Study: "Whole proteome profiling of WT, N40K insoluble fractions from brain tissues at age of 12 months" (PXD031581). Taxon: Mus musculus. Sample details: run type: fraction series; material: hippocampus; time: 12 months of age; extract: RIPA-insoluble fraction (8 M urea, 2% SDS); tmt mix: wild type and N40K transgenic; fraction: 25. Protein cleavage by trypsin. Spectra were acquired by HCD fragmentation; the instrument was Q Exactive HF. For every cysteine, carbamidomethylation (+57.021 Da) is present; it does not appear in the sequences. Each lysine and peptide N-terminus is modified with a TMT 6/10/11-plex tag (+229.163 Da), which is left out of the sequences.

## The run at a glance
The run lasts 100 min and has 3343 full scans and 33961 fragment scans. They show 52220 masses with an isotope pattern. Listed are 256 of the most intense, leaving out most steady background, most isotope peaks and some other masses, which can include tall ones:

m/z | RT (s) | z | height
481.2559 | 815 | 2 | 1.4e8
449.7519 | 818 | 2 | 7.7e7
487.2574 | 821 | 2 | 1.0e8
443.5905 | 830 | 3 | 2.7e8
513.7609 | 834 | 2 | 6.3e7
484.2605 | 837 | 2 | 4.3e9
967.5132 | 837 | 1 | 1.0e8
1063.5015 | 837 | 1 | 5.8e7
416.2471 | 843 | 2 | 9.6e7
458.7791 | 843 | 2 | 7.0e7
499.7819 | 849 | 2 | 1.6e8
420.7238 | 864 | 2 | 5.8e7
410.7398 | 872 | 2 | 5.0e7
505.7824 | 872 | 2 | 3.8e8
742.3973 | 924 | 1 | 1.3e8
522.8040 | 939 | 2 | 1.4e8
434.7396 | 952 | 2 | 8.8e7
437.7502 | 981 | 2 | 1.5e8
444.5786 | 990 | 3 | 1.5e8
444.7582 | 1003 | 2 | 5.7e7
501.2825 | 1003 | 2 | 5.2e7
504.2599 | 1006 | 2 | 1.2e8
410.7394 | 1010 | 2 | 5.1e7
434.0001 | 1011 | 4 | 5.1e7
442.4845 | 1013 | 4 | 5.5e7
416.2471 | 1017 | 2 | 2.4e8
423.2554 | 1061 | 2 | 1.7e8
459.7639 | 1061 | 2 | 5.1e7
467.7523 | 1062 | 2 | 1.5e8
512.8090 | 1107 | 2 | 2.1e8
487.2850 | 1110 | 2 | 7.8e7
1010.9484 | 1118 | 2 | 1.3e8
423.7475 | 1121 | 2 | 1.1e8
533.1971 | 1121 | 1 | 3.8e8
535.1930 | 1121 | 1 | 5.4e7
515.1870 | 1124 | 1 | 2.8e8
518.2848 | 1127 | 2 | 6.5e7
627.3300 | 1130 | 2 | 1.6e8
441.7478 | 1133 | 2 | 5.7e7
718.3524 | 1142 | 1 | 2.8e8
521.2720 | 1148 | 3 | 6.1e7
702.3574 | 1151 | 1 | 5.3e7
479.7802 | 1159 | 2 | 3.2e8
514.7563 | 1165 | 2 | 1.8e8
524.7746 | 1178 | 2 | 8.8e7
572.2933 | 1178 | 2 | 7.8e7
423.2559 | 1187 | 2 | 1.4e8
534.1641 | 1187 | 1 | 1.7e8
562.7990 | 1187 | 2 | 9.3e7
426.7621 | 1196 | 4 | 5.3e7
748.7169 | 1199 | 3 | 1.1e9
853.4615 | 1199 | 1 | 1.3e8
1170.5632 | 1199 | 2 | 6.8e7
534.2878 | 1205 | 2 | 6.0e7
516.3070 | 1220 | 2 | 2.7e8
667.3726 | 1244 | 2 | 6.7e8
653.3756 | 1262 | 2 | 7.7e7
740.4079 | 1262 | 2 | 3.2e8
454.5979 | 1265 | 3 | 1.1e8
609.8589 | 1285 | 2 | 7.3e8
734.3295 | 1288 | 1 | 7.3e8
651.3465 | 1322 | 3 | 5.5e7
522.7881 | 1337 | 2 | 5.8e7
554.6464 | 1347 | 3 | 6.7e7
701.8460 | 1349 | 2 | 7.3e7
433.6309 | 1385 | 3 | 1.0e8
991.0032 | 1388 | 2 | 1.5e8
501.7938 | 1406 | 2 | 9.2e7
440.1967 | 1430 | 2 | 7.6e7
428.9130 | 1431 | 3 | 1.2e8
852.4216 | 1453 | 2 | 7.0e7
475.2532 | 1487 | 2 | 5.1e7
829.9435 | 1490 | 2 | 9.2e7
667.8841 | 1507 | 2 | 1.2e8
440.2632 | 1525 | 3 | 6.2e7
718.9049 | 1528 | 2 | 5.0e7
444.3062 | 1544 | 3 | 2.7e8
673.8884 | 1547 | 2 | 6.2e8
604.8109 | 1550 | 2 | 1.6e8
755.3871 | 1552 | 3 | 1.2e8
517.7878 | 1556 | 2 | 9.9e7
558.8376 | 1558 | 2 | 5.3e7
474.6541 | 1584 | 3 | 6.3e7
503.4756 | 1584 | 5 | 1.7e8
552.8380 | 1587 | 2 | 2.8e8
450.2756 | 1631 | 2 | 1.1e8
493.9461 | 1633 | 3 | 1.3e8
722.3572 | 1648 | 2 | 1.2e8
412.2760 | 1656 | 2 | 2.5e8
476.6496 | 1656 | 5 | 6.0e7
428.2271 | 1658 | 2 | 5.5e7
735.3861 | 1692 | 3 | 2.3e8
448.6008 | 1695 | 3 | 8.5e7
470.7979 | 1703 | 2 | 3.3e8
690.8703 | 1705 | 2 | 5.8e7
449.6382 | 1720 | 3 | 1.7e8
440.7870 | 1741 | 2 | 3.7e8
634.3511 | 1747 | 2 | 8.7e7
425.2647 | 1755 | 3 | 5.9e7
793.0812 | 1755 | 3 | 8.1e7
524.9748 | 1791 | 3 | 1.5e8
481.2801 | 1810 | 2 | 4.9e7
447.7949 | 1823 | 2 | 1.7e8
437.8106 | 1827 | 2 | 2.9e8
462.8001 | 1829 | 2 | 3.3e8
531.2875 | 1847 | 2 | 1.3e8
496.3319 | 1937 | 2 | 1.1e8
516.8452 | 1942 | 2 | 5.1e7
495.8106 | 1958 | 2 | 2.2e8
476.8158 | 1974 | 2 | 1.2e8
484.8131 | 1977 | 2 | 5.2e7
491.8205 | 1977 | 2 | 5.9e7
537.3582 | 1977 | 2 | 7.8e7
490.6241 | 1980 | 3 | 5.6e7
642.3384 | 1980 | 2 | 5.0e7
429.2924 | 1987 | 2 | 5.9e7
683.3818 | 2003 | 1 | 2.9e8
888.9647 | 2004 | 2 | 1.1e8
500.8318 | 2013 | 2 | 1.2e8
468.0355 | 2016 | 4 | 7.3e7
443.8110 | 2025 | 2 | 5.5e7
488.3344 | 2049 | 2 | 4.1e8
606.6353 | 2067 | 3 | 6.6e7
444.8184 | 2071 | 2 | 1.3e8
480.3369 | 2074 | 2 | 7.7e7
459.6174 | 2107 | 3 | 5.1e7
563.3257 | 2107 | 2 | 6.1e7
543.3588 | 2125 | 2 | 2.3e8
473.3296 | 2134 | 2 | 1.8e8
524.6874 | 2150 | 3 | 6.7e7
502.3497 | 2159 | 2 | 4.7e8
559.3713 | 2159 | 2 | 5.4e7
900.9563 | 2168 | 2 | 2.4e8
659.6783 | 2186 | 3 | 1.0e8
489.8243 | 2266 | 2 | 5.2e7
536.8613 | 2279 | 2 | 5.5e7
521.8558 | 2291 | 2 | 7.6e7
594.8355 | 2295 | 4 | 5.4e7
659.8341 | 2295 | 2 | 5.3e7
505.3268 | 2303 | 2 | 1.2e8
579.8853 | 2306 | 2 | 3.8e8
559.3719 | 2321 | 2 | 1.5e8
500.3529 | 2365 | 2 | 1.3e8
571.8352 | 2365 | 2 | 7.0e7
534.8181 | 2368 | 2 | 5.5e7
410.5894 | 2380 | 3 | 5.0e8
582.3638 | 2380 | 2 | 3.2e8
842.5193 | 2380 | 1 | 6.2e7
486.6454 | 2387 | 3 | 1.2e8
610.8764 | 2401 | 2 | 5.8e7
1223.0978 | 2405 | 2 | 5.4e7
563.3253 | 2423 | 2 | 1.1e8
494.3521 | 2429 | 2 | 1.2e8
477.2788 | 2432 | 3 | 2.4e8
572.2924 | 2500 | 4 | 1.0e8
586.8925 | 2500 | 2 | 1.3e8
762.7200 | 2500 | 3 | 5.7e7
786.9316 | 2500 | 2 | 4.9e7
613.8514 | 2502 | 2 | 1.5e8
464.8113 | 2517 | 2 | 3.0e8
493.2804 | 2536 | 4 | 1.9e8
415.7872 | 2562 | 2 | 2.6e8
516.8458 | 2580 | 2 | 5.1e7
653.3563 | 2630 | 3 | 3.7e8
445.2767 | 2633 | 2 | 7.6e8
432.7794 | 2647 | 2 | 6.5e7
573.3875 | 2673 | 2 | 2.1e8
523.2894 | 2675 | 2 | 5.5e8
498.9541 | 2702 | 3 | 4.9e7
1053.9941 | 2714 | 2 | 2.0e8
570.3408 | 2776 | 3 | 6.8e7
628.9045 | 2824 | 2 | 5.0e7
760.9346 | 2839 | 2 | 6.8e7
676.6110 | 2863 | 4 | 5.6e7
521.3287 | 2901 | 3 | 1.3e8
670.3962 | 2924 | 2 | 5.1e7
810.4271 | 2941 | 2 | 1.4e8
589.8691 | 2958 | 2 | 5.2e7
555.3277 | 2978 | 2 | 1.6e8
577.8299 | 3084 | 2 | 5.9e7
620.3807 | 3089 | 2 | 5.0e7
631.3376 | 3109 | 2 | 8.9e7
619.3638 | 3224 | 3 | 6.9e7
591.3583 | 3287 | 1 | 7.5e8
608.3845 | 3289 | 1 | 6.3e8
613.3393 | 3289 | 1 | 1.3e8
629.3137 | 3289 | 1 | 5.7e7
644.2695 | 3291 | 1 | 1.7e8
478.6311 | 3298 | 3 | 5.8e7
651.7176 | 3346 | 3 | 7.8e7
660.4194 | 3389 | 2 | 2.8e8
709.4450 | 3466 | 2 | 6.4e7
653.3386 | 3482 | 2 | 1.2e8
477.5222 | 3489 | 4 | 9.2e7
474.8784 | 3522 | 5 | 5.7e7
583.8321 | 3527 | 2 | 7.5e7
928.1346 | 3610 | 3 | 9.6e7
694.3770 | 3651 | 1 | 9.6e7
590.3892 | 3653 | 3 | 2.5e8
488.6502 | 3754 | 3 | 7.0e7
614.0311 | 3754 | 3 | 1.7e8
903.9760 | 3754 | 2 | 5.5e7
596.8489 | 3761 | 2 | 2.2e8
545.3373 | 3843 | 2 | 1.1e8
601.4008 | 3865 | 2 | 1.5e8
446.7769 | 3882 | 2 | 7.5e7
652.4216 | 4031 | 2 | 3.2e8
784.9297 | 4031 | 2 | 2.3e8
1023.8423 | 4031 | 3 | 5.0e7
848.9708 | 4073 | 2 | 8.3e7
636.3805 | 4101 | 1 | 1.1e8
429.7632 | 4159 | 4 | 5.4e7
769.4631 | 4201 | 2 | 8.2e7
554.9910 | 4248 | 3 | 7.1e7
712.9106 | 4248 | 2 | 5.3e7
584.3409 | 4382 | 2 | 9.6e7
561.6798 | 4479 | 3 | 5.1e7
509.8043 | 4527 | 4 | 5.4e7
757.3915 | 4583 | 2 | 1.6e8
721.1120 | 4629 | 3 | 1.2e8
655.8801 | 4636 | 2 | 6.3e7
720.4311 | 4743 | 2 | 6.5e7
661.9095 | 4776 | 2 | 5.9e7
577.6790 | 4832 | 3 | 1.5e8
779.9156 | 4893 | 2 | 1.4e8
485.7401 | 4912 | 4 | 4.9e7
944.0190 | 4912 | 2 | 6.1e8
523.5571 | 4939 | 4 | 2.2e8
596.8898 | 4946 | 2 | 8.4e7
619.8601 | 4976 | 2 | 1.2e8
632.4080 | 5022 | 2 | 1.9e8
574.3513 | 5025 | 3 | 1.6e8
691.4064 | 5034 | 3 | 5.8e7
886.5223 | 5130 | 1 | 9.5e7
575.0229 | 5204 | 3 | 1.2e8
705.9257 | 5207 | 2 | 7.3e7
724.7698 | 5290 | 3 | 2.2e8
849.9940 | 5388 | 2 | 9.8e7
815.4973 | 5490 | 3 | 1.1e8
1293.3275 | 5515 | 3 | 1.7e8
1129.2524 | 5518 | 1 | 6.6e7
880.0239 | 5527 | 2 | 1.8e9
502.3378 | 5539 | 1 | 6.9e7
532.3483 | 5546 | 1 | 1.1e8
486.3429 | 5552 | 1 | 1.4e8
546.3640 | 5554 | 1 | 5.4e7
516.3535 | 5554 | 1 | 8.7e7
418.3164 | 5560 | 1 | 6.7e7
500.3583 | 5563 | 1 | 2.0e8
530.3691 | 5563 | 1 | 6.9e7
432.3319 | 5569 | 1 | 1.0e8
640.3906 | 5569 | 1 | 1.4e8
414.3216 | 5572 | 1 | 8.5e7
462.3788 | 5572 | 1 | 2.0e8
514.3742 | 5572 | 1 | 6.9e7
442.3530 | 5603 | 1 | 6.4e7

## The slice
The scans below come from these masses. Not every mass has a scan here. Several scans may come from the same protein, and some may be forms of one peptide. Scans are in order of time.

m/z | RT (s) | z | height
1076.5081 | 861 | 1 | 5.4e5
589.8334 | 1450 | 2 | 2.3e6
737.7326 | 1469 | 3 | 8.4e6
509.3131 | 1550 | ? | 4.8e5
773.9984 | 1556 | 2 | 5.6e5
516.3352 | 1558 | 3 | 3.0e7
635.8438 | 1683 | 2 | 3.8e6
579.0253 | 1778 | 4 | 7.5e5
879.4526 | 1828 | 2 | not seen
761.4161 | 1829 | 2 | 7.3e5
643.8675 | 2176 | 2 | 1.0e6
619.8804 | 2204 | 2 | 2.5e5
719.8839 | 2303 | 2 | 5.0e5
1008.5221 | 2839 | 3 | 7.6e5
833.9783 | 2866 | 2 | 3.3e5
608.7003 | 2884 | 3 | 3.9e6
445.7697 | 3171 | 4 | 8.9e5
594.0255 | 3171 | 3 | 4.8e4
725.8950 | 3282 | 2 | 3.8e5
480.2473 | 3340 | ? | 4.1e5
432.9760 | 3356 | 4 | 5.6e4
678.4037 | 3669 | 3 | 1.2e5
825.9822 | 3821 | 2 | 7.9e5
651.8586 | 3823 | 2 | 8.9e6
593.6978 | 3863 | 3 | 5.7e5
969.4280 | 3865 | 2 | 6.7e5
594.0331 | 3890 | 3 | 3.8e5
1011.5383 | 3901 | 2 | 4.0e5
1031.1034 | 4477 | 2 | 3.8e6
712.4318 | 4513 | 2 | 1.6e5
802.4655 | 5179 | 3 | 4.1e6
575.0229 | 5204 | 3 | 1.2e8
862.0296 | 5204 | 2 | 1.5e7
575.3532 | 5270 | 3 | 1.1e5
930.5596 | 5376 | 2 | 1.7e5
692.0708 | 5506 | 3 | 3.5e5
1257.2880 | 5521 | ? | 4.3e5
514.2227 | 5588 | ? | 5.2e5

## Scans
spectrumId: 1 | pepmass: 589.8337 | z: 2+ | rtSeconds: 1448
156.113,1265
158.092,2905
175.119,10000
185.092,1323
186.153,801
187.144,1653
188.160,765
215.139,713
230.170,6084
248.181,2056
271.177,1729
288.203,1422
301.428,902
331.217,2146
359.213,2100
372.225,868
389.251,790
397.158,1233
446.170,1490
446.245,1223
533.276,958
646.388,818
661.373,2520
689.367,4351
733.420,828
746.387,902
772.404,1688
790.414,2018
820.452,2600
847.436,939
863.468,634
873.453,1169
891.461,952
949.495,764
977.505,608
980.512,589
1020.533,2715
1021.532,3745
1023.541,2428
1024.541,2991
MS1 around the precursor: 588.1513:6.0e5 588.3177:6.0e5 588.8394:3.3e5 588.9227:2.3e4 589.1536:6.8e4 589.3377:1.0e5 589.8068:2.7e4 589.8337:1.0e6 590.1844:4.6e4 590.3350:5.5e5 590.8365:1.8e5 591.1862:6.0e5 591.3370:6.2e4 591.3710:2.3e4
Assignments: {"175.119": "y1+", "288.203": "y2+", "389.251": "y3+", "646.388": "y6+", "733.420": "y7+", "820.452": "y8+", "359.213": "b1+", "446.245": "b2+", "533.276": "b3+", "689.367": "b5+", "790.414": "b6+", "891.461": "b7+", "158.092": "y1-NH3+", "271.177": "y2-NH3+", "372.225": "y3-NH3+", "772.404": "b6-H2O+", "873.453": "b7-H2O+", "331.217": "a1+", "661.373": "a5+", "863.468": "a7+", "187.144": "internal TL-CO", "215.139": "internal TL", "230.170": "whole tag"}
Peptide call: ESSGVTTLR
Posterior probability: 99%

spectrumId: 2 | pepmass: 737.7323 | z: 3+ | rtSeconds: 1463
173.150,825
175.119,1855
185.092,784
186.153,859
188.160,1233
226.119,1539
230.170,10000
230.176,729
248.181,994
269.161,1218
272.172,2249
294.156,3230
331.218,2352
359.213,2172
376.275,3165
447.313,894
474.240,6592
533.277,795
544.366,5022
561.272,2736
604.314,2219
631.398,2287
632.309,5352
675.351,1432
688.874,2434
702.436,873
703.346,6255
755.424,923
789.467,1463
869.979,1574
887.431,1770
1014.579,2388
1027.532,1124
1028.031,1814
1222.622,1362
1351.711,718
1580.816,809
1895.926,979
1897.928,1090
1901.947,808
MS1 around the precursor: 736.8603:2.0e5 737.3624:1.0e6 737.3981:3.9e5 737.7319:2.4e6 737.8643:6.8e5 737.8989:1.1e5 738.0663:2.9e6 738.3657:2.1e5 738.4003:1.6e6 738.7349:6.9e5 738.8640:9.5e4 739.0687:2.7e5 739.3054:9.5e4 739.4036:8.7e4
Assignments: {"376.275": "y1+", "447.313": "y2+", "544.366": "y3+", "631.398": "y4+", "702.436": "y5+", "789.467": "y6+", "1014.579": "y8+", "359.213": "b1+", "474.240": "b2+", "561.272": "b3+", "632.309": "b4+", "703.346": "b5+", "887.431": "b7+", "331.218": "a1+", "533.277": "a3+", "604.314": "a4+", "675.351": "a5+", "185.092": "internal PS", "226.119": "internal PQ", "230.170": "whole tag"}
Peptide call: EN[Deamidated]SAAPSPGRPQSASPAK
Posterior probability: 99%

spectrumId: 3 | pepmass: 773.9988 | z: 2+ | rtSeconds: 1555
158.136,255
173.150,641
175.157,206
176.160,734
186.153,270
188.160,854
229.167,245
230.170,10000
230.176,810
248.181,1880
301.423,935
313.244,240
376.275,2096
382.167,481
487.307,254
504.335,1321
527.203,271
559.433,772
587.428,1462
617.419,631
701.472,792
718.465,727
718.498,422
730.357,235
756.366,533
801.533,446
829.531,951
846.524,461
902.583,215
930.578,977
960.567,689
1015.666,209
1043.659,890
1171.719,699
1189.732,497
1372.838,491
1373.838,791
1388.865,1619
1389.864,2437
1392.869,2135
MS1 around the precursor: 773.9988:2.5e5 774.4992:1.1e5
Assignments: {"376.275": "y1+", "504.335": "y2+", "617.419": "y3+", "718.465": "y4+", "846.524": "y5+", "960.567": "y6+", "587.428": "b1+", "701.472": "b2+", "829.531": "b3+", "930.578": "b4+", "1043.659": "b5+", "1171.719": "b6+", "487.307": "y2-NH3+", "559.433": "a1+", "801.533": "a3+", "902.583": "a4+", "1015.666": "a5+", "230.170": "whole tag"}
Peptide call: KNQTLQK
Posterior probability: 99%

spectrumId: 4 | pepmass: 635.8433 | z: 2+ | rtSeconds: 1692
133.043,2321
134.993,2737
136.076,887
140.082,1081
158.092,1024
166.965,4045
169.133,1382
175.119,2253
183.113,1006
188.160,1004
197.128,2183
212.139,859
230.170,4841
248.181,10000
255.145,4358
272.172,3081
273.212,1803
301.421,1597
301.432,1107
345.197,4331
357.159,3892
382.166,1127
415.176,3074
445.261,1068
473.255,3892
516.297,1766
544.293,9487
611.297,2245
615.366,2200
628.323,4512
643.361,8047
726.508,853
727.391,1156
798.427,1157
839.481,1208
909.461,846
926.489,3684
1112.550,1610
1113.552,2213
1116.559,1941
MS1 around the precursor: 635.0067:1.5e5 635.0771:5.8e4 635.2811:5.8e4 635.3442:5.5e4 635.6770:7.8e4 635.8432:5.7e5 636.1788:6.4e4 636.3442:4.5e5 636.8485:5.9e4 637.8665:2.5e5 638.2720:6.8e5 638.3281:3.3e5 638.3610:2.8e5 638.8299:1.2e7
Assignments: {"175.119": "y1+", "272.172": "y2+", "628.323": "y5+", "727.391": "y6+", "798.427": "y7+", "926.489": "y8+", "345.197": "b1+", "473.255": "b2+", "544.293": "b3+", "643.361": "b4+", "839.481": "b6+", "158.092": "y1-NH3+", "255.145": "y2-NH3+", "415.176": "y3-NH3+", "611.297": "y5-NH3+", "909.461": "y8-NH3+", "445.261": "a2+", "516.297": "a3+", "615.366": "a4+", "169.133": "internal VP-CO", "197.128": "internal VP", "357.159": "internal PVC", "133.043": "Imm-C(cam)", "230.170": "whole tag"}
Peptide call: DQAVPVCPR
Posterior probability: 99%

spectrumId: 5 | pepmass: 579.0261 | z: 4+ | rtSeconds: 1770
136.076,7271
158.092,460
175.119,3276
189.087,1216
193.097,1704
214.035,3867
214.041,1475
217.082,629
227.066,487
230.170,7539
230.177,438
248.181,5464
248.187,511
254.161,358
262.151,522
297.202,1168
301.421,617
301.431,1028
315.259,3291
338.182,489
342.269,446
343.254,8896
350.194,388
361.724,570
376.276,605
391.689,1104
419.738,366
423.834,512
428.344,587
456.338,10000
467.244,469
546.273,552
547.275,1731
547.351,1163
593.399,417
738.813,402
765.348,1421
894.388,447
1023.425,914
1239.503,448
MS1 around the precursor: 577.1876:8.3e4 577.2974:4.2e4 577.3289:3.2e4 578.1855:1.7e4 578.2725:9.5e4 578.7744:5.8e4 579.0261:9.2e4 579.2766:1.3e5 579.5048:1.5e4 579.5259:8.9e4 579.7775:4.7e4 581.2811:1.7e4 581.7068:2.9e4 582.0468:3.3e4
Assignments: {"175.119": "y1+", "338.182": "y2+", "391.689": "y5++", "738.813": "y11++", "343.254": "b1+", "456.338": "b2+", "593.399": "b3+", "297.202": "b3++", "361.724": "b4++", "158.092": "y1-NH3+", "765.348": "y5-NH3+", "894.388": "y6-NH3+", "1023.425": "y7-NH3+", "1239.503": "y9-NH3+", "315.259": "a1+", "428.344": "a2+", "189.087": "internal SE-CO", "217.082": "internal SE", "136.076": "Imm-Y", "230.170": "whole tag"}
Peptide call: IIHEDGYSEEECRQYR
Posterior probability: 99%

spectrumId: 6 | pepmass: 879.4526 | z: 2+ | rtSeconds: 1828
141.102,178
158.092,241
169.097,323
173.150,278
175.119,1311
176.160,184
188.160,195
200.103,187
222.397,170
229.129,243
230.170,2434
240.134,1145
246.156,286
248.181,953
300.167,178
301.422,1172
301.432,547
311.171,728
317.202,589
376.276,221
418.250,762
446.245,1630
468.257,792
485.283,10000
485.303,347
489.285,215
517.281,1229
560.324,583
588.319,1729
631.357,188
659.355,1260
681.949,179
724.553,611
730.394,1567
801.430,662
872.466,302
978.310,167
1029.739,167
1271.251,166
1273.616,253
Assignments: {"175.119": "y1+", "246.156": "y2+", "485.283": "y5+", "317.202": "b1+", "446.245": "b2+", "517.281": "b3+", "588.319": "b4+", "659.355": "b5+", "730.394": "b6+", "801.430": "b7+", "872.466": "b8+", "1273.616": "b13+", "158.092": "y1-NH3+", "229.129": "y2-NH3+", "300.167": "y3-NH3+", "468.257": "y5-NH3+", "418.250": "a2+", "489.285": "a3+", "560.324": "a4+", "631.357": "a5+", "141.102": "internal PA-CO", "169.097": "internal PA", "200.103": "internal AAG", "240.134": "internal PAA", "311.171": "internal PAAA", "230.170": "whole tag"}
Peptide call: SEAAAAAAGAASDPAAAR
Posterior probability: 99%

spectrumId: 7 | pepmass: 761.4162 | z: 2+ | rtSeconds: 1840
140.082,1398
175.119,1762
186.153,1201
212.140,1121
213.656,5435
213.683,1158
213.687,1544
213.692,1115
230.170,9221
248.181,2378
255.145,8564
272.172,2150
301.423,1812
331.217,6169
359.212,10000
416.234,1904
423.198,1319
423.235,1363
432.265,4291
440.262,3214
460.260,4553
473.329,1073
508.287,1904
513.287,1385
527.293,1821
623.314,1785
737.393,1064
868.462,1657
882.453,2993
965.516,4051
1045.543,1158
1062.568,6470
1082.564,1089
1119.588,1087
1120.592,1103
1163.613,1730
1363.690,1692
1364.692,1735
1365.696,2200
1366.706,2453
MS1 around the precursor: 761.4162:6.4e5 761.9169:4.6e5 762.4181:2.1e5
Assignments: {"175.119": "y1+", "272.172": "y2+", "440.262": "y4+", "527.293": "y5+", "868.462": "y9+", "965.516": "y10+", "1062.568": "y11+", "1163.613": "y12+", "359.212": "b1+", "460.260": "b2+", "882.453": "b7+", "1082.564": "b9+", "255.145": "y2-NH3+", "423.235": "y4-NH3+", "737.393": "y7-NH3+", "1045.543": "y11-NH3+", "331.217": "a1+", "432.265": "a2+", "423.198": "internal PPGGN", "230.170": "whole tag"}
Peptide call: ETPPGGNLSPAPR
Posterior probability: 99%

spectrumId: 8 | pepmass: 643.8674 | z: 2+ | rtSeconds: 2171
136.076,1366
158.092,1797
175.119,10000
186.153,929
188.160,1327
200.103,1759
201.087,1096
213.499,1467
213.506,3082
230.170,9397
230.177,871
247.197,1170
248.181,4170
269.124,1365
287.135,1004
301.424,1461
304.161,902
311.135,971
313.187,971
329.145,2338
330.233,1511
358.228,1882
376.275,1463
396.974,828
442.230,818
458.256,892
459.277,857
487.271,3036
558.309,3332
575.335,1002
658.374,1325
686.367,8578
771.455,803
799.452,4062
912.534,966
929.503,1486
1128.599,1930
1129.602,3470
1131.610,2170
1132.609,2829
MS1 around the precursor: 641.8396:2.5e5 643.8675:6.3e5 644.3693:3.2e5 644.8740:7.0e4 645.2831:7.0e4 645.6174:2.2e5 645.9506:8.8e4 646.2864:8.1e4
Assignments: {"175.119": "y1+", "304.161": "y2+", "929.503": "y8+", "358.228": "b1+", "487.271": "b2+", "558.309": "b3+", "686.367": "b4+", "799.452": "b5+", "912.534": "b6+", "158.092": "y1-NH3+", "287.135": "y2-NH3+", "330.233": "a1+", "459.277": "a2+", "658.374": "a4+", "771.455": "a5+", "200.103": "internal AQ", "201.087": "internal EA", "311.135": "internal EAQ-H2O", "313.187": "internal AQL", "329.145": "internal EAQ", "442.230": "internal EAQL", "230.170": "whole tag"}
Peptide call: QEAQLLAER
Posterior probability: 99%

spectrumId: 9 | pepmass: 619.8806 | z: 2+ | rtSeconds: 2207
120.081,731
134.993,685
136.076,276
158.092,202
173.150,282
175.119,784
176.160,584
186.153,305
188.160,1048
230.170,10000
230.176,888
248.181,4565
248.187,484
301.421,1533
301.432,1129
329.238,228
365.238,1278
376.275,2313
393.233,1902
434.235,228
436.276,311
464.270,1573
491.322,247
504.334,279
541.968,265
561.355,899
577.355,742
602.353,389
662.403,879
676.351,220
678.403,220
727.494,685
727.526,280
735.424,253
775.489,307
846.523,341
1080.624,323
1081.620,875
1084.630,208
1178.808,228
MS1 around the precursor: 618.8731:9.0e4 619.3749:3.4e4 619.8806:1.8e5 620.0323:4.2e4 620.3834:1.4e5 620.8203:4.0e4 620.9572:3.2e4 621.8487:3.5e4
Assignments: {"376.275": "y1+", "504.334": "y2+", "561.355": "y3+", "662.403": "y4+", "775.489": "y5+", "846.523": "y6+", "393.233": "b1+", "464.270": "b2+", "577.355": "b3+", "678.403": "b4+", "735.424": "b5+", "365.238": "a1+", "436.276": "a2+", "136.076": "Imm-Y", "230.170": "whole tag"}
Peptide call: YALTGQK
Posterior probability: 99%

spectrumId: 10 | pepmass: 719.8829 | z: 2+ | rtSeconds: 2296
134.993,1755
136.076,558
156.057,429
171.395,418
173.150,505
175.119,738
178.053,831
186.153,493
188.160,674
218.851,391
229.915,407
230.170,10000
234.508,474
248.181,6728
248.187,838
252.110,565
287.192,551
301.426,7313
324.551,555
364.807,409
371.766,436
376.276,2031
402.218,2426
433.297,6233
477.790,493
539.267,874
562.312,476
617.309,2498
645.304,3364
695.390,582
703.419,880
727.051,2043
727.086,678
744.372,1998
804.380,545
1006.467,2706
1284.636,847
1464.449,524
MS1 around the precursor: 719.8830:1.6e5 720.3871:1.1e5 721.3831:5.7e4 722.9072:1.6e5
Assignments: {"376.276": "y1+", "433.297": "y2+", "695.390": "y4+", "287.192": "b1+", "402.218": "b2+", "645.304": "b4+", "744.372": "b5+", "1006.467": "b7+", "617.309": "a4+", "230.170": "whole tag"}
Peptide call: GDNEVFDGK
Posterior probability: 99%

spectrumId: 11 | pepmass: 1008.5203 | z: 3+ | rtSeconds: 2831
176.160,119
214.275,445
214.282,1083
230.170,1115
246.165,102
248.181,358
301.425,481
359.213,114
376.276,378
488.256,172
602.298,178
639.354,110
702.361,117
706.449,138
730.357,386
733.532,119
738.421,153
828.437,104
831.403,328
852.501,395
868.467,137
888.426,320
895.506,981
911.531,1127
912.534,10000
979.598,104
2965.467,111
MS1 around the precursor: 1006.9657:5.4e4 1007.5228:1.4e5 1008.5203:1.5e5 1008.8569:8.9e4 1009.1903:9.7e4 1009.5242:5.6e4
Assignments: {"376.276": "y1+", "733.532": "y2+", "979.598": "y4+", "868.467": "y11++", "359.213": "b1+", "488.256": "b2+", "602.298": "b3+", "730.357": "b4+", "831.403": "b5+", "888.426": "b6+", "702.361": "a4+", "230.170": "whole tag"}
Peptide call: EENQTGPTTTPSDTQDLDMKK
Posterior probability: 90%

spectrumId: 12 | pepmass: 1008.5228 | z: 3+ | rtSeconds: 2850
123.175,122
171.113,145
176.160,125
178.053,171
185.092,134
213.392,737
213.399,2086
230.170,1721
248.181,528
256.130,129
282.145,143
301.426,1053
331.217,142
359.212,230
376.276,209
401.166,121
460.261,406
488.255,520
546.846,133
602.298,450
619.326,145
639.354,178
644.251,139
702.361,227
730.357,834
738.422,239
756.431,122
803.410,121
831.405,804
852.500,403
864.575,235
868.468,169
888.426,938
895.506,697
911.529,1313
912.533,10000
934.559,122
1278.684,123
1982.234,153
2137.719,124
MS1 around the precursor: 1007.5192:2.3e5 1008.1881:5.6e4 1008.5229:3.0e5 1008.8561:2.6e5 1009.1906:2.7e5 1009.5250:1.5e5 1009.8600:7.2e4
The same precursor as scan 11 and at about the same time. Shared peaks include that scan's b1+, b2+, b3+, b4+, b5+, b6+, y1+ and y11++.
Assignments: {"376.276": "y1+", "864.575": "y3+", "546.846": "y5++", "868.468": "y11++", "359.212": "b1+", "488.255": "b2+", "602.298": "b3+", "730.357": "b4+", "831.405": "b5+", "888.426": "b6+", "331.217": "a1+", "460.261": "a2+", "702.361": "a4+", "803.410": "a5+", "230.170": "whole tag"}
Peptide call: EENQTGPTTTPSDTQDLDMKK
Posterior probability: 99%

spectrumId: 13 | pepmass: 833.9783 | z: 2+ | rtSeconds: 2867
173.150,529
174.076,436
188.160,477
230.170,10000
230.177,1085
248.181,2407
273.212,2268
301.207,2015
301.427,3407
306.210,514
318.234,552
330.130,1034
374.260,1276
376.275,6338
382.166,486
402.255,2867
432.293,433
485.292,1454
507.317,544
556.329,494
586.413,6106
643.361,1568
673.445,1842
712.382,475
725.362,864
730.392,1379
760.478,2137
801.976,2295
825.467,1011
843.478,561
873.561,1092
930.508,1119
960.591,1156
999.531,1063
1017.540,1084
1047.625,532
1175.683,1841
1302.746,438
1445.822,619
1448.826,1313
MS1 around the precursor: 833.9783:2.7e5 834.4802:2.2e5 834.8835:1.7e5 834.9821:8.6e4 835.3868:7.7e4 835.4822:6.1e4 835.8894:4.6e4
Assignments: {"376.275": "y1+", "586.413": "y3+", "673.445": "y4+", "760.478": "y5+", "873.561": "y6+", "960.591": "y7+", "1047.625": "y8+", "301.207": "b1+", "402.255": "b2+", "1302.746": "y11-CH4SO+", "485.292": "b3-CH4SO+", "556.329": "b4-CH4SO+", "643.361": "b5-CH4SO+", "730.392": "b6-CH4SO+", "843.478": "b7-CH4SO+", "930.508": "b8-CH4SO+", "1017.540": "b9-CH4SO+", "273.212": "a1+", "374.260": "a2+", "801.976": "precursor-CH4SO++", "825.467": "precursor-NH3++", "230.170": "whole tag"}
Peptide call: ATM[Oxidation]ASSLSSPLK
Posterior probability: 99%

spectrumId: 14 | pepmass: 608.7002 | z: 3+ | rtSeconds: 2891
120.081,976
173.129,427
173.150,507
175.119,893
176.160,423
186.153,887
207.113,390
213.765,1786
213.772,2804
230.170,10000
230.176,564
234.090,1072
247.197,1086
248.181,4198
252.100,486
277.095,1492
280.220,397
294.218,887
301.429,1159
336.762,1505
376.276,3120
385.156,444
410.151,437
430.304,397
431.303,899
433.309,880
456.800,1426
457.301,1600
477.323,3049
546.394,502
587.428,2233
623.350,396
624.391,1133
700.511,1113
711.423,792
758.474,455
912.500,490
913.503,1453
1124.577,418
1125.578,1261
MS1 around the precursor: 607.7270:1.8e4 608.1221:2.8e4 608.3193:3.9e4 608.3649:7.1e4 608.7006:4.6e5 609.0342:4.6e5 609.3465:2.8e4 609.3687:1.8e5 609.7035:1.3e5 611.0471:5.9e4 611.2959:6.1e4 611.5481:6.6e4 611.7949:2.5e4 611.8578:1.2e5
Assignments: {"376.276": "y1+", "477.323": "y2+", "624.391": "y3+", "711.423": "y4+", "912.500": "y6+", "1124.577": "y8+", "587.428": "b1+", "294.218": "b1++", "700.511": "b2+", "456.800": "b4++", "120.081": "Imm-F", "230.170": "whole tag", "457.301": "b4++ isotope"}
Peptide call: KLPDSNSFTK
Posterior probability: 99%

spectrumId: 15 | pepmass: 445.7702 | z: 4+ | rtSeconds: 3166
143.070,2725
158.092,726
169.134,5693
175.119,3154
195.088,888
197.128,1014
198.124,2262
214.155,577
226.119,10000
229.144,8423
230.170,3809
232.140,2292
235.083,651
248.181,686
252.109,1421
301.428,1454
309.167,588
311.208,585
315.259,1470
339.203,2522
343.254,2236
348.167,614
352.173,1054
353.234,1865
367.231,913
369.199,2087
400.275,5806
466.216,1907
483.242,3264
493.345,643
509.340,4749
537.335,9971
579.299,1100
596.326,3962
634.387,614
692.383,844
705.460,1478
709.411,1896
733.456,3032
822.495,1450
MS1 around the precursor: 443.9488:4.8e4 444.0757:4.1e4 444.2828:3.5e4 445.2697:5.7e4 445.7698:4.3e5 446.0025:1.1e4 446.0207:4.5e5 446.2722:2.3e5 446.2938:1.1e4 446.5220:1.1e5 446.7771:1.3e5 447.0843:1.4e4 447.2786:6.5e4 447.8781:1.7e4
Assignments: {"175.119": "y1+", "232.140": "y2+", "369.199": "y3+", "483.242": "y4+", "596.326": "y5+", "709.411": "y6+", "822.495": "y7+", "343.254": "b1+", "400.275": "b2+", "537.335": "b3+", "634.387": "b4+", "733.456": "b5+", "367.231": "b5++", "158.092": "y1-NH3+", "352.173": "y3-NH3+", "466.216": "y4-NH3+", "579.299": "y5-NH3+", "692.383": "y6-NH3+", "315.259": "a1+", "509.340": "a3+", "705.460": "a5+", "169.134": "internal PV-CO", "195.088": "internal GH", "197.128": "internal PV", "198.124": "internal PQ-CO", "226.119": "internal PQ", "252.109": "internal NH", "339.203": "internal PQI", "230.170": "whole tag"}
Peptide call: IGHPVPQIILNHGR
Posterior probability: 99%

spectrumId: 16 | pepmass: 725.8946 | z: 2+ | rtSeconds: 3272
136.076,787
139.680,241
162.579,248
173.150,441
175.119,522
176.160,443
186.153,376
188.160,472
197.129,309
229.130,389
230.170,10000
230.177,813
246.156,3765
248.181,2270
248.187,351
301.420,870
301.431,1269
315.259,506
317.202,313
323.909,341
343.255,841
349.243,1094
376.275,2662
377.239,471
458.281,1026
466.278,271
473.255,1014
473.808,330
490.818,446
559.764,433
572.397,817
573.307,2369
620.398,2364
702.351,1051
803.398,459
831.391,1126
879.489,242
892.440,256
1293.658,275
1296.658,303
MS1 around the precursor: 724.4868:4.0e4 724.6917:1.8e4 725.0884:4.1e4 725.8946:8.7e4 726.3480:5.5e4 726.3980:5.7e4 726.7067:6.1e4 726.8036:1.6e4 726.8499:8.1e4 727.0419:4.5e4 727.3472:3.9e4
Assignments: {"376.275": "y1+", "620.398": "y3+", "343.255": "b1+", "458.281": "b2+", "573.307": "b3+", "702.351": "b4+", "831.391": "b5+", "315.259": "a1+", "803.398": "a5+", "230.170": "whole tag"}
Peptide call: IDDEEPFK
Posterior probability: 98%

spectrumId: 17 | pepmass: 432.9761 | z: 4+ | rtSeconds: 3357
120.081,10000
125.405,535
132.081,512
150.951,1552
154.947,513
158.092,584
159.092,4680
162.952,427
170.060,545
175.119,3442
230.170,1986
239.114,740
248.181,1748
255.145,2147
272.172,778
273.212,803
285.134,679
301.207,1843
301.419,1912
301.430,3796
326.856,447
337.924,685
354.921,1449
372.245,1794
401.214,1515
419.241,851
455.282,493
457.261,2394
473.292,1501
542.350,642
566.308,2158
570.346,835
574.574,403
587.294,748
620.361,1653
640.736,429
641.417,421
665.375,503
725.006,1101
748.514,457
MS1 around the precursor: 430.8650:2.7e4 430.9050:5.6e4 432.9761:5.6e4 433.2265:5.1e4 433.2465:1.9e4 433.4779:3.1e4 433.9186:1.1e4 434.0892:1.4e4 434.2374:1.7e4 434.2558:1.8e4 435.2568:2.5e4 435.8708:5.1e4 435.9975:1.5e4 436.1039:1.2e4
Assignments: {"175.119": "y1+", "401.214": "y3+", "587.294": "y4+", "301.207": "b1+", "372.245": "b2+", "473.292": "b3+", "620.361": "b4+", "158.092": "y1-NH3+", "455.282": "b3-H2O+", "273.212": "a1+", "239.114": "internal HT", "285.134": "internal FH", "120.081": "Imm-F", "159.092": "Imm-W", "230.170": "whole tag"}
Peptide call: AATFFHTHWPER
Posterior probability: 98%

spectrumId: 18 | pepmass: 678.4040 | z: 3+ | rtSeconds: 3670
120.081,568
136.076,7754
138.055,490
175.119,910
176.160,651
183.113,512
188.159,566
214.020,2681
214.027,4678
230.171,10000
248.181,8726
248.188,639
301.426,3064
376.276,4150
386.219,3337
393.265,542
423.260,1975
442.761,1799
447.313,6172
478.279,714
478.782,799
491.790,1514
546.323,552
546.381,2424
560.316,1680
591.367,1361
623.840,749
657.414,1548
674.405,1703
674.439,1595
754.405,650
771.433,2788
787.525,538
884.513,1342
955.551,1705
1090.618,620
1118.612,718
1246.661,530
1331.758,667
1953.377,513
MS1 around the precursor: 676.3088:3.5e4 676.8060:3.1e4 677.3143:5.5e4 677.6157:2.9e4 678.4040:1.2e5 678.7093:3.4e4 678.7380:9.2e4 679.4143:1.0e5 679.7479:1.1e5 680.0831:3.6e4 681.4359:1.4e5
Assignments: {"376.276": "y1+", "447.313": "y2+", "546.381": "y3+", "674.439": "y4+", "787.525": "y5+", "771.433": "b5+", "386.219": "b5++", "884.513": "b6+", "442.761": "b6++", "955.551": "b7+", "478.279": "b7++", "1118.612": "b8+", "623.840": "b9++", "657.414": "y4-NH3+", "754.405": "b5-NH3+", "1090.618": "a8+", "136.076": "Imm-Y", "230.171": "whole tag", "478.782": "b7++ isotope"}
Peptide call: RAQADLAYQLQVAK
Posterior probability: 99%

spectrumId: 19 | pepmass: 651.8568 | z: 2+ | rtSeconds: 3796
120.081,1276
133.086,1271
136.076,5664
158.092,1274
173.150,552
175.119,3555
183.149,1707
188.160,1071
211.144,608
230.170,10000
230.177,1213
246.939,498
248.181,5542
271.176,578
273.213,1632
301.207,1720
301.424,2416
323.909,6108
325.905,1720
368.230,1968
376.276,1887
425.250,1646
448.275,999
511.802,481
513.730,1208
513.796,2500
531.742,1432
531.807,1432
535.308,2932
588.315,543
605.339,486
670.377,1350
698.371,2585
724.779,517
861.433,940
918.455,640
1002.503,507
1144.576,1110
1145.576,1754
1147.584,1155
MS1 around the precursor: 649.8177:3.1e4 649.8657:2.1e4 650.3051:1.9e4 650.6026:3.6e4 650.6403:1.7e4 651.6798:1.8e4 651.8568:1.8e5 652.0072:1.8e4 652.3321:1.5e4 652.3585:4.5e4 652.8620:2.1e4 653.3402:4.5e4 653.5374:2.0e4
Assignments: {"175.119": "y1+", "605.339": "y5+", "1002.503": "y8+", "301.207": "b1+", "448.275": "b2+", "535.308": "b3+", "698.371": "b4+", "861.433": "b5+", "918.455": "b6+", "158.092": "y1-NH3+", "271.176": "y2-NH3+", "368.230": "y3-NH3+", "425.250": "y4-NH3+", "588.315": "y5-NH3+", "273.213": "a1+", "670.377": "a4+", "120.081": "Imm-F", "136.076": "Imm-Y", "230.170": "whole tag"}
Peptide call: AFSYYGPLR
Posterior probability: 99%

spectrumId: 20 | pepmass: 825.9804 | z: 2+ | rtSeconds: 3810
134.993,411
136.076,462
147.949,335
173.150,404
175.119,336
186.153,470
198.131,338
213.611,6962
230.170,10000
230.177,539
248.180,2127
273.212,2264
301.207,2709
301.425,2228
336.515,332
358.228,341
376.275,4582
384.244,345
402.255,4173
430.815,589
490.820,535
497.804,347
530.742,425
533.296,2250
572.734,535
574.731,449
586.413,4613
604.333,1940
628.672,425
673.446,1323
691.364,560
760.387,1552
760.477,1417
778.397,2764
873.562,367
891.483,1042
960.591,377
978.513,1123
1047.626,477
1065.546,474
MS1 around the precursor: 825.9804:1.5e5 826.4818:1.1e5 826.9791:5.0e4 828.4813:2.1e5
Compared with scan 13, the neutral mass is about 16.00 Da lighter. Shared peaks include that scan's b2+, y1+, y3+, y4+, y5+, y6+, y7+ and y8+.
Assignments: {"376.275": "y1+", "586.413": "y3+", "673.446": "y4+", "760.477": "y5+", "873.562": "y6+", "960.591": "y7+", "1047.626": "y8+", "301.207": "b1+", "402.255": "b2+", "533.296": "b3+", "604.333": "b4+", "691.364": "b5+", "778.397": "b6+", "891.483": "b7+", "978.513": "b8+", "1065.546": "b9+", "384.244": "b2-H2O+", "760.387": "b6-H2O+", "273.212": "a1+", "230.170": "whole tag"}
Peptide call: ATMASSLSSPLK
Posterior probability: 99%

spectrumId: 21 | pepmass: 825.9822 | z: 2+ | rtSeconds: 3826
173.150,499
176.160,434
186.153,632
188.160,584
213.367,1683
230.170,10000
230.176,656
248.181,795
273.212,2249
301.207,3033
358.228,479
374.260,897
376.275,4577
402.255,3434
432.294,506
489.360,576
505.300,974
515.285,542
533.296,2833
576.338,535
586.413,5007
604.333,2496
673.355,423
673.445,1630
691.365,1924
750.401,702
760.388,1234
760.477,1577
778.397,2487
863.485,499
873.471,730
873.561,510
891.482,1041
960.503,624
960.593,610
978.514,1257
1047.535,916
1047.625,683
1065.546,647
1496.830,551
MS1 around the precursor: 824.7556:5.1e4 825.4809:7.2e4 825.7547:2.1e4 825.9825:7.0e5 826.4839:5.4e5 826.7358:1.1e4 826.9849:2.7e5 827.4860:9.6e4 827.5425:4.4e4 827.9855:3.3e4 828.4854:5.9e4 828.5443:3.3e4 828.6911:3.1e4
Same precursor as scan 20 and at about the same time. Shared peaks include that scan's b9+, y1+, y3+, y4+, y5+, y6+, y7+ and y8+.
Assignments: {"376.275": "y1+", "489.360": "y2+", "586.413": "y3+", "673.445": "y4+", "760.477": "y5+", "873.561": "y6+", "960.593": "y7+", "1047.625": "y8+", "301.207": "b1+", "402.255": "b2+", "533.296": "b3+", "604.333": "b4+", "691.365": "b5+", "778.397": "b6+", "891.482": "b7+", "978.514": "b8+", "1065.546": "b9+", "515.285": "b3-H2O+", "673.355": "b5-H2O+", "760.388": "b6-H2O+", "873.471": "b7-H2O+", "960.503": "b8-H2O+", "1047.535": "b9-H2O+", "273.212": "a1+", "374.260": "a2+", "505.300": "a3+", "576.338": "a4+", "750.401": "a6+", "863.485": "a7+", "230.170": "whole tag"}
Peptide call: ATMASSLSSPLK
Posterior probability: 99%

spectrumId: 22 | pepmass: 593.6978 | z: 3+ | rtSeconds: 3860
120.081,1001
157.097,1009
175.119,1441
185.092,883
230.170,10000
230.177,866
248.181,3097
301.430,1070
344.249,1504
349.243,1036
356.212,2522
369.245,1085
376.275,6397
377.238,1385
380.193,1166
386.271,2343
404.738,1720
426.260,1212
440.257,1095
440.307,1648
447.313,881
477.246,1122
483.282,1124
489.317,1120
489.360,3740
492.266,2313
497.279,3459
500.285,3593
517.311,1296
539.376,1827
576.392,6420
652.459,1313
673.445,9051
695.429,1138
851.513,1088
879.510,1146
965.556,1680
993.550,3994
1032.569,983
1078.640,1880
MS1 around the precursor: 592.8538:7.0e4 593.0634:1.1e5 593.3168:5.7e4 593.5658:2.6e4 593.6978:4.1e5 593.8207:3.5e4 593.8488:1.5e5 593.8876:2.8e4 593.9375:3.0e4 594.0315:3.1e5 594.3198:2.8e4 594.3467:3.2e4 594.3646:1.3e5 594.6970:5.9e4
Assignments: {"376.275": "y1+", "489.360": "y2+", "576.392": "y3+", "673.445": "y4+", "386.271": "b1+", "517.311": "b2+", "356.212": "b4++", "404.738": "b5++", "879.510": "b6+", "440.257": "b6++", "993.550": "b7+", "497.279": "b7++", "500.285": "b2-NH3+", "489.317": "a2+", "851.513": "a6+", "965.556": "a7+", "157.097": "internal PS-CO", "185.092": "internal PS", "380.193": "internal PPAN", "477.246": "internal PPPAN", "230.170": "whole tag"}
Peptide call: RMPPPANLPSLK
Posterior probability: 99%

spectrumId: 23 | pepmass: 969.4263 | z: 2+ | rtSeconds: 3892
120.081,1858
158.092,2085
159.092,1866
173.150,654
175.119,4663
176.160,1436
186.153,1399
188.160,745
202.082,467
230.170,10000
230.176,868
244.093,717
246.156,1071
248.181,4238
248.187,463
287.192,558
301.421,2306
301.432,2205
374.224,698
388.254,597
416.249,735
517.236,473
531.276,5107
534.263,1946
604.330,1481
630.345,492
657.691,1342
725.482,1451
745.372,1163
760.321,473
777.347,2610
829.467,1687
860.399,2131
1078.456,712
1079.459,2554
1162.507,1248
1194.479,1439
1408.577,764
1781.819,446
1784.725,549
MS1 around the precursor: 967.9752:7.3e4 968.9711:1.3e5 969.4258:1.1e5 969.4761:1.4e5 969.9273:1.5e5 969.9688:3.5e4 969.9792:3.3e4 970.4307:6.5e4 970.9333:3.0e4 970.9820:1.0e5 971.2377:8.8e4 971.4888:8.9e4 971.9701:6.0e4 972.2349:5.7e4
Assignments: {"175.119": "y1+", "246.156": "y2+", "534.263": "y5+", "777.347": "y7+", "1078.456": "y9+", "416.249": "b1+", "531.276": "b2+", "630.345": "b3+", "745.372": "b4+", "860.399": "b5+", "158.092": "y1-NH3+", "517.236": "y5-NH3+", "760.321": "y7-NH3+", "388.254": "a1+", "159.092": "Imm-W", "230.170": "whole tag"}
Peptide call: WDVDDWDNENSSAR
Posterior probability: 99%

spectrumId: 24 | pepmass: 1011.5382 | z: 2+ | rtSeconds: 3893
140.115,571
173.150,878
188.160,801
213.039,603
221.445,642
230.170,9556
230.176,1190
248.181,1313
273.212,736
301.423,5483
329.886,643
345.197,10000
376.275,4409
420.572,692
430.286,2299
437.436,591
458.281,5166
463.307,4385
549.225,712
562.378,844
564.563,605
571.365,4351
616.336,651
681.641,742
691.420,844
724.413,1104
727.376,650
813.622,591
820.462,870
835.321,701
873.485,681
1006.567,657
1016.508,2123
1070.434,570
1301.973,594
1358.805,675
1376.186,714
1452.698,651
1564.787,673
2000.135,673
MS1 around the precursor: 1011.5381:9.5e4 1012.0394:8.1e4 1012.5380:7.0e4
Assignments: {"376.275": "y1+", "463.307": "y2+", "562.378": "y3+", "691.420": "y4+", "820.462": "y5+", "1006.567": "y7+", "1564.787": "y12+", "345.197": "b1+", "458.281": "b2+", "571.365": "b3+", "1016.508": "b7+", "430.286": "a2+", "230.170": "whole tag"}
Peptide call: DLLSNEDSVEEVSK
Posterior probability: 99%

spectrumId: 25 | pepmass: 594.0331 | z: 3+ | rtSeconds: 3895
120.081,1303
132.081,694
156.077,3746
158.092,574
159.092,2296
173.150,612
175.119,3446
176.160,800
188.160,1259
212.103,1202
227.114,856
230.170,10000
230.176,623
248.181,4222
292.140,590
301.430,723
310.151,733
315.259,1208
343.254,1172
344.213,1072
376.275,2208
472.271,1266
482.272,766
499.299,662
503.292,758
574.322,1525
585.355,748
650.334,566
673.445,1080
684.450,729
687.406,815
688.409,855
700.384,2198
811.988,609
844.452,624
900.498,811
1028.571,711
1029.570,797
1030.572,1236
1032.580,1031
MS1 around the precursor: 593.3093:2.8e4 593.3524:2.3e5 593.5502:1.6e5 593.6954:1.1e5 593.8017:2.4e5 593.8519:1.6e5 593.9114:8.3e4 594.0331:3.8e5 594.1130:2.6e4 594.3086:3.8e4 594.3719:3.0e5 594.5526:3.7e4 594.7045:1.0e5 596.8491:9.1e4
Assignments: {"376.275": "y1+", "344.213": "b1+", "472.271": "b2+", "585.355": "b3+", "700.384": "b4+", "900.498": "b6+", "120.081": "Imm-F", "230.170": "whole tag"}
Peptide call: NQIDLSFKK
Posterior probability: 90%

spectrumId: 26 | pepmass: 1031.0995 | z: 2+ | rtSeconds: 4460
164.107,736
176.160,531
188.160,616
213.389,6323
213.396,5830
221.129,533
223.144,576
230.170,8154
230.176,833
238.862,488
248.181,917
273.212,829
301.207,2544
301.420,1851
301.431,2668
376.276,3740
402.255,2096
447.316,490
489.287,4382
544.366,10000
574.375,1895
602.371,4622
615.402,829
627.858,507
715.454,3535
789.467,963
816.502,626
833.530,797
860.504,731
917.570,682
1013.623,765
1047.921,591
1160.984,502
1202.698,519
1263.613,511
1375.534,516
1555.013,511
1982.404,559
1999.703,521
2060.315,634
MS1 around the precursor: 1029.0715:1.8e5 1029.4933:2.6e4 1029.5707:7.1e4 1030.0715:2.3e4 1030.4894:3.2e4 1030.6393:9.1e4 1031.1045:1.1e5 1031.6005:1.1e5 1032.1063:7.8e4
Assignments: {"376.276": "y1+", "447.316": "y2+", "544.366": "y3+", "615.402": "y4+", "789.467": "y6+", "860.504": "y7+", "301.207": "b1+", "402.255": "b2+", "489.287": "b3+", "602.371": "b4+", "715.454": "b5+", "816.502": "b6+", "273.212": "a1+", "574.375": "a4+", "230.170": "whole tag"}
Peptide call: ATSLLTQSGLASSAPAK
Posterior probability: 99%

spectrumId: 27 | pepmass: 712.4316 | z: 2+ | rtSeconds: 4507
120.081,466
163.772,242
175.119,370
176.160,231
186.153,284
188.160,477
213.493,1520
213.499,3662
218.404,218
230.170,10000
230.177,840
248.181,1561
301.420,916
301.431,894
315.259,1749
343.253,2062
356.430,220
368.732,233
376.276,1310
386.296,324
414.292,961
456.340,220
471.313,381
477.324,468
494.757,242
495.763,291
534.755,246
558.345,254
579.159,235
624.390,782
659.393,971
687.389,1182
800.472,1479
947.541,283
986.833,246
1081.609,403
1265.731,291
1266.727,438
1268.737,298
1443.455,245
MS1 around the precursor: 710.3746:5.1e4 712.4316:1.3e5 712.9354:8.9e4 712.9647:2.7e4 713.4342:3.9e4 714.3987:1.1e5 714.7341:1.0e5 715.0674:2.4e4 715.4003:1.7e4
Assignments: {"376.276": "y1+", "477.324": "y2+", "624.390": "y3+", "1081.609": "y8+", "343.253": "b1+", "414.292": "b2+", "471.313": "b3+", "558.345": "b4+", "687.389": "b5+", "800.472": "b6+", "947.541": "b7+", "315.259": "a1+", "386.296": "a2+", "659.393": "a5+", "120.081": "Imm-F", "230.170": "whole tag"}
Peptide call: LAGSELFTK
Posterior probability: 99%

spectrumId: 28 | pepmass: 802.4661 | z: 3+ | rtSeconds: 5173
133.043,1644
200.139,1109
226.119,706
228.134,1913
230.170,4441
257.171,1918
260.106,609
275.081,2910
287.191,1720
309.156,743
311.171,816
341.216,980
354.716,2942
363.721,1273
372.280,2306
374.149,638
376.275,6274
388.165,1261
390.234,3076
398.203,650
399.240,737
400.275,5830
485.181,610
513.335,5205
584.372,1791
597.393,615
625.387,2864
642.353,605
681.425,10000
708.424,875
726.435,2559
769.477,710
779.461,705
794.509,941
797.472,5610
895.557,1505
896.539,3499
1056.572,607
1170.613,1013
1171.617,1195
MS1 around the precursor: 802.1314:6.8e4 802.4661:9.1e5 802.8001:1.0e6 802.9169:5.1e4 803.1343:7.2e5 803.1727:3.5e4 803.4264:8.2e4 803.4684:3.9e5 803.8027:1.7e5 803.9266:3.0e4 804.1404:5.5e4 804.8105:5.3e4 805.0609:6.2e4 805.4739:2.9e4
Assignments: {"376.275": "y1+", "513.335": "y2+", "257.171": "y2++", "584.372": "y3+", "681.425": "y4+", "341.216": "y4++", "794.509": "y5+", "895.557": "y6+", "287.191": "b1+", "400.275": "b2+", "625.387": "b4+", "726.435": "b5+", "797.472": "b6+", "896.539": "b7+", "1056.572": "b8+", "1170.613": "b9+", "708.424": "b5-H2O+", "779.461": "b6-H2O+", "372.280": "a2+", "597.393": "a4+", "769.477": "a6+", "200.139": "internal NL-CO", "226.119": "internal PQ", "228.134": "internal NL", "260.106": "internal VC", "275.081": "internal CN", "374.149": "internal VCN", "388.165": "internal CNL", "398.203": "internal PQTA", "133.043": "Imm-C(cam)", "230.170": "whole tag", "1171.617": "b9+ isotope"}
Peptide call: GLPQTAVCNLNITLPAHK
Posterior probability: 99%

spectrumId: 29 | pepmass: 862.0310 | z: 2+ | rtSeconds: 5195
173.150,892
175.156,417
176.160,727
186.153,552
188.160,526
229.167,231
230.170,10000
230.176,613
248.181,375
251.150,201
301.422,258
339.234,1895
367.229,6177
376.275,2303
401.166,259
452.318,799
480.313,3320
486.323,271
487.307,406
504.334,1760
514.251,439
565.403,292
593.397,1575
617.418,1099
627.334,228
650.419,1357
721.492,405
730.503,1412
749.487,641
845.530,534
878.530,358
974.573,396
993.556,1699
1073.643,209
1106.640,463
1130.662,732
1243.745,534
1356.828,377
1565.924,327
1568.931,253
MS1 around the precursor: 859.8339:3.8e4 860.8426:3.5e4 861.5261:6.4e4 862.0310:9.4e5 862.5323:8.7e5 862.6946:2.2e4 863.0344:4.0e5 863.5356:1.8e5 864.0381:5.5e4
Assignments: {"376.275": "y1+", "504.334": "y2+", "617.418": "y3+", "730.503": "y4+", "845.530": "y5+", "974.573": "y6+", "1073.643": "y7+", "1130.662": "y8+", "1243.745": "y9+", "1356.828": "y10+", "367.229": "b1+", "480.313": "b2+", "593.397": "b3+", "650.419": "b4+", "749.487": "b5+", "878.530": "b6+", "993.556": "b7+", "1106.640": "b8+", "486.323": "y2-H2O+", "487.307": "y2-NH3+", "339.234": "a1+", "452.318": "a2+", "565.403": "a3+", "721.492": "a5+", "401.166": "internal GVED", "230.170": "whole tag"}
Peptide call: HLLGVEDLLQK
Posterior probability: 99%

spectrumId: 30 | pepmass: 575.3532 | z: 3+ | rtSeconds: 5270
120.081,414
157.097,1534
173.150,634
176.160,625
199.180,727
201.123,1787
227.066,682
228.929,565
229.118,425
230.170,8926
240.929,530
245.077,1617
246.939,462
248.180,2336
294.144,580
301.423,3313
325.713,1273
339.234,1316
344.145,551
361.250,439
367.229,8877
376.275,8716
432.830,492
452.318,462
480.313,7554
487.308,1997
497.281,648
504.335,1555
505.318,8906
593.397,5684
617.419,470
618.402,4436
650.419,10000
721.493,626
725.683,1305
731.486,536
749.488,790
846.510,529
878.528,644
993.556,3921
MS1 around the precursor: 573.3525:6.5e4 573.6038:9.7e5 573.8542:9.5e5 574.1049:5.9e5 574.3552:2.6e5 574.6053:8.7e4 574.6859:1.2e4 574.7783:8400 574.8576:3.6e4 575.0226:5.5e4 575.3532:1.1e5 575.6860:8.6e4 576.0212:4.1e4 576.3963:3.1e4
Relative to scan 29, this peptide measures about 0.99 Da heavier. Recurring here: that scan's b1+, b2+, b3+, b4+, b5+, b6+, b7+ and y1+. Shifted by that mass: scan 29's y2+ to 505.318, y3+ to 618.402, y4+ to 731.486, y5+ to 846.510.
Assignments: {"376.275": "y1+", "505.318": "y2+", "618.402": "y3+", "731.486": "y4+", "846.510": "y5+", "367.229": "b1+", "480.313": "b2+", "593.397": "b3+", "650.419": "b4+", "325.713": "b4++", "749.488": "b5+", "878.528": "b6+", "993.556": "b7+", "497.281": "b7++", "487.308": "y2-H2O+", "339.234": "a1+", "452.318": "a2+", "721.493": "a5+", "157.097": "internal GV", "201.123": "internal VE-CO", "227.066": "internal ED-H2O", "229.118": "internal VE", "245.077": "internal ED", "344.145": "internal VED", "230.170": "whole tag"}
Peptide call: HLLGVEDLLQ[Deamidated]K
Posterior probability: 95%

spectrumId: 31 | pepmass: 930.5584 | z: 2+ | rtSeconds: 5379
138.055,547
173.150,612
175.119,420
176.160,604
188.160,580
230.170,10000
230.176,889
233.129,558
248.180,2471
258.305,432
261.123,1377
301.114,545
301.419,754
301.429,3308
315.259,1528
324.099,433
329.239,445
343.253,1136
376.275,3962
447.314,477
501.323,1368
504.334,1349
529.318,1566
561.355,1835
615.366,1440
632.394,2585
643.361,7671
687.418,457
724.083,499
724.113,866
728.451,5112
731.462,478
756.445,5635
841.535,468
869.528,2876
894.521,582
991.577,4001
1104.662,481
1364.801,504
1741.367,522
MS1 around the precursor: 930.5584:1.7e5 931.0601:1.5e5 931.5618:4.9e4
Assignments: {"376.275": "y1+", "447.314": "y2+", "504.334": "y3+", "561.355": "y4+", "632.394": "y5+", "731.462": "y6+", "894.521": "y7+", "991.577": "y8+", "1104.662": "y9+", "343.253": "b1+", "529.318": "b3+", "643.361": "b4+", "756.445": "b5+", "869.528": "b6+", "615.366": "y5-NH3+", "315.259": "a1+", "501.323": "a3+", "728.451": "a5+", "841.535": "a6+", "233.129": "internal PY-CO", "261.123": "internal PY", "301.114": "internal GEN", "230.170": "whole tag"}
Peptide call: LGENIIPYVAGGAK
Posterior probability: 99%

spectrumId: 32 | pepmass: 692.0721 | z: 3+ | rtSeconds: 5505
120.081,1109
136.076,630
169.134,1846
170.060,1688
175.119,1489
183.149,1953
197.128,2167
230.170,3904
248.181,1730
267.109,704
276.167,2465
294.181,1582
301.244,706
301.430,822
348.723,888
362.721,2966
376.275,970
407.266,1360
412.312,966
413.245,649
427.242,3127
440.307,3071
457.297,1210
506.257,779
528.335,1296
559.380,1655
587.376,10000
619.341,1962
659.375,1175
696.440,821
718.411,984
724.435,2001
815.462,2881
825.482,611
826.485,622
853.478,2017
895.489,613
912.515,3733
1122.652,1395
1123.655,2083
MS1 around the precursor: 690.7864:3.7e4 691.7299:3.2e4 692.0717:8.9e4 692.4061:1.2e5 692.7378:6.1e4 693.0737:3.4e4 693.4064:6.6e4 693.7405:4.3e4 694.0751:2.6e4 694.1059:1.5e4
Assignments: {"175.119": "y1+", "276.167": "y2+", "506.257": "y4+", "619.341": "y5+", "718.411": "y6+", "815.462": "y7+", "912.515": "y8+", "1122.652": "y10+", "440.307": "b2+", "587.376": "b3+", "724.435": "b4+", "362.721": "b4++", "853.478": "b5+", "427.242": "b5++", "895.489": "y8-NH3+", "826.485": "b13-H2O++", "412.312": "a2+", "559.380": "a3+", "696.440": "a4+", "825.482": "a5+", "169.134": "internal VP-CO", "197.128": "internal VP", "267.109": "internal HE", "294.181": "internal PPV", "407.266": "internal VPIP", "120.081": "Imm-F", "230.170": "whole tag"}
Peptide call: PLFHEVPIPPVITETR
Posterior probability: 99%

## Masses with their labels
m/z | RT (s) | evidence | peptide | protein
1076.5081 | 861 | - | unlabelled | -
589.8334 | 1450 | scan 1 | ESSGVTTLR | Xpr1
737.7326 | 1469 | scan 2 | EN[Deamidated]SAAPSPGRPQSASPAK | Palm
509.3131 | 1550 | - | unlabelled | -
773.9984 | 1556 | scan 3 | KNQTLQK | Sptbn1 (or a close relative)
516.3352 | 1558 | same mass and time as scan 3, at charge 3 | KNQTLQK | Sptbn1 (or a close relative)
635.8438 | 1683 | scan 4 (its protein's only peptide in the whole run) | DQAVPVCPR | Map7d1 (rests on one peptide)
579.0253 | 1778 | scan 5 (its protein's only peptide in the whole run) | IIHEDGYSEEECRQYR | Gnai2 (rests on one peptide)
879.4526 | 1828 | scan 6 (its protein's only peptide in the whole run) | SEAAAAAAGAASDPAAAR | Naa30 (rests on one peptide)
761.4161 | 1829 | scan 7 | ETPPGGNLSPAPR | Prrc2a
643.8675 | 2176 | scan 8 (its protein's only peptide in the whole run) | QEAQLLAER | Numa1 (rests on one peptide)
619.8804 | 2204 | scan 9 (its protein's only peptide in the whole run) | YALTGQK | Mmp16 (or a close relative) (rests on one peptide)
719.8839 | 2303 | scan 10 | GDNEVFDGK | Ank3
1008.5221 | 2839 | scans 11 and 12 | EENQTGPTTTPSDTQDLDMKK | Palm
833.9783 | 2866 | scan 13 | ATM[Oxidation]ASSLSSPLK | Ank3
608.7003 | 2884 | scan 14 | KLPDSNSFTK | Ank3
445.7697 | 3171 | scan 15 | IGHPVPQIILNHGR | Glmn
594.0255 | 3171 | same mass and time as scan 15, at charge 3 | IGHPVPQIILNHGR | Glmn
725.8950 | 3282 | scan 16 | IDDEEPFK | Ank3
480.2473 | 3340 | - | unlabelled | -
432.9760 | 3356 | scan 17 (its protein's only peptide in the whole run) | AATFFHTHWPER | Pigb (rests on one peptide)
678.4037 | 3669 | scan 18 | RAQADLAYQLQVAK | Flot1
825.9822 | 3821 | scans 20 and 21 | ATMASSLSSPLK | Ank3
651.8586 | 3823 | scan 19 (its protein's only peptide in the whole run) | AFSYYGPLR | Srsf7 (rests on one peptide)
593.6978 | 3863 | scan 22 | RMPPPANLPSLK | Prrc2a (or a close relative)
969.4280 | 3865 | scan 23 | WDVDDWDNENSSAR | Sptbn1
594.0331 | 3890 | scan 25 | NQIDLSFKK | Glmn
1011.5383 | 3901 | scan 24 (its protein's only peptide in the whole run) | DLLSNEDSVEEVSK | Slc6a15 (rests on one peptide)
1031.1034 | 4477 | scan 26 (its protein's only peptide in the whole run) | ATSLLTQSGLASSAPAK | Rsl1d1 (rests on one peptide)
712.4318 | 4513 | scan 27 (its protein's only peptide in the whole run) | LAGSELFTK | Zc3h13 (rests on one peptide)
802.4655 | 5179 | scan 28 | GLPQTAVCNLNITLPAHK | Ank3
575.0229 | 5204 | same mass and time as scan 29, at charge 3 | HLLGVEDLLQK | Sptbn1
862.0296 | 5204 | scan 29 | HLLGVEDLLQK | Sptbn1
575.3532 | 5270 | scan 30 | HLLGVEDLLQ[Deamidated]K | Sptbn1
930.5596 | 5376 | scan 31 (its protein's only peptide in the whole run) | LGENIIPYVAGGAK | Thada (rests on one peptide)
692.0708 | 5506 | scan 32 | PLFHEVPIPPVITETR | Ank3
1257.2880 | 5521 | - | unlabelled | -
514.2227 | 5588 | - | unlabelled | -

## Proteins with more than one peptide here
- Scans 2, 11 and 12: 2 peptides of Paralemmin-1 (Palm, Q9Z0P4). These scans cover residues 110-127 and 354-374 of its 383 residues.
- Scans 3, 23, 29 and 30: 3 peptides of Spectrin beta chain, non-erythrocytic 1 (Sptbn1, Q62261). These scans cover residues 25-38, 559-569 and 1526-1532 of its 2363 residues. 1 of the peptides could also come from a close relative.
- Scans 7 and 22: 2 peptides of Protein PRRC2A (Prrc2a, Q7TSC1). These scans cover residues 55-66 and 994-1006 of its 2158 residues. 1 of the peptides could also come from a close relative.
- Scans 10, 13, 14, 16, 20, 21, 28 and 32: 6 peptides of 480-kDa ankyrinG (Ank3, W6PPR4). These scans cover residues 1423-1440, 1693-1704, 1837-1846, 1938-1945, 2141-2156 and 3523-3531 of its 4332 residues.
- Scans 15 and 25: 2 peptides of Glomulin (Glmn, Q8BZM1). These scans cover residues 250-263 and 425-433 of its 596 residues.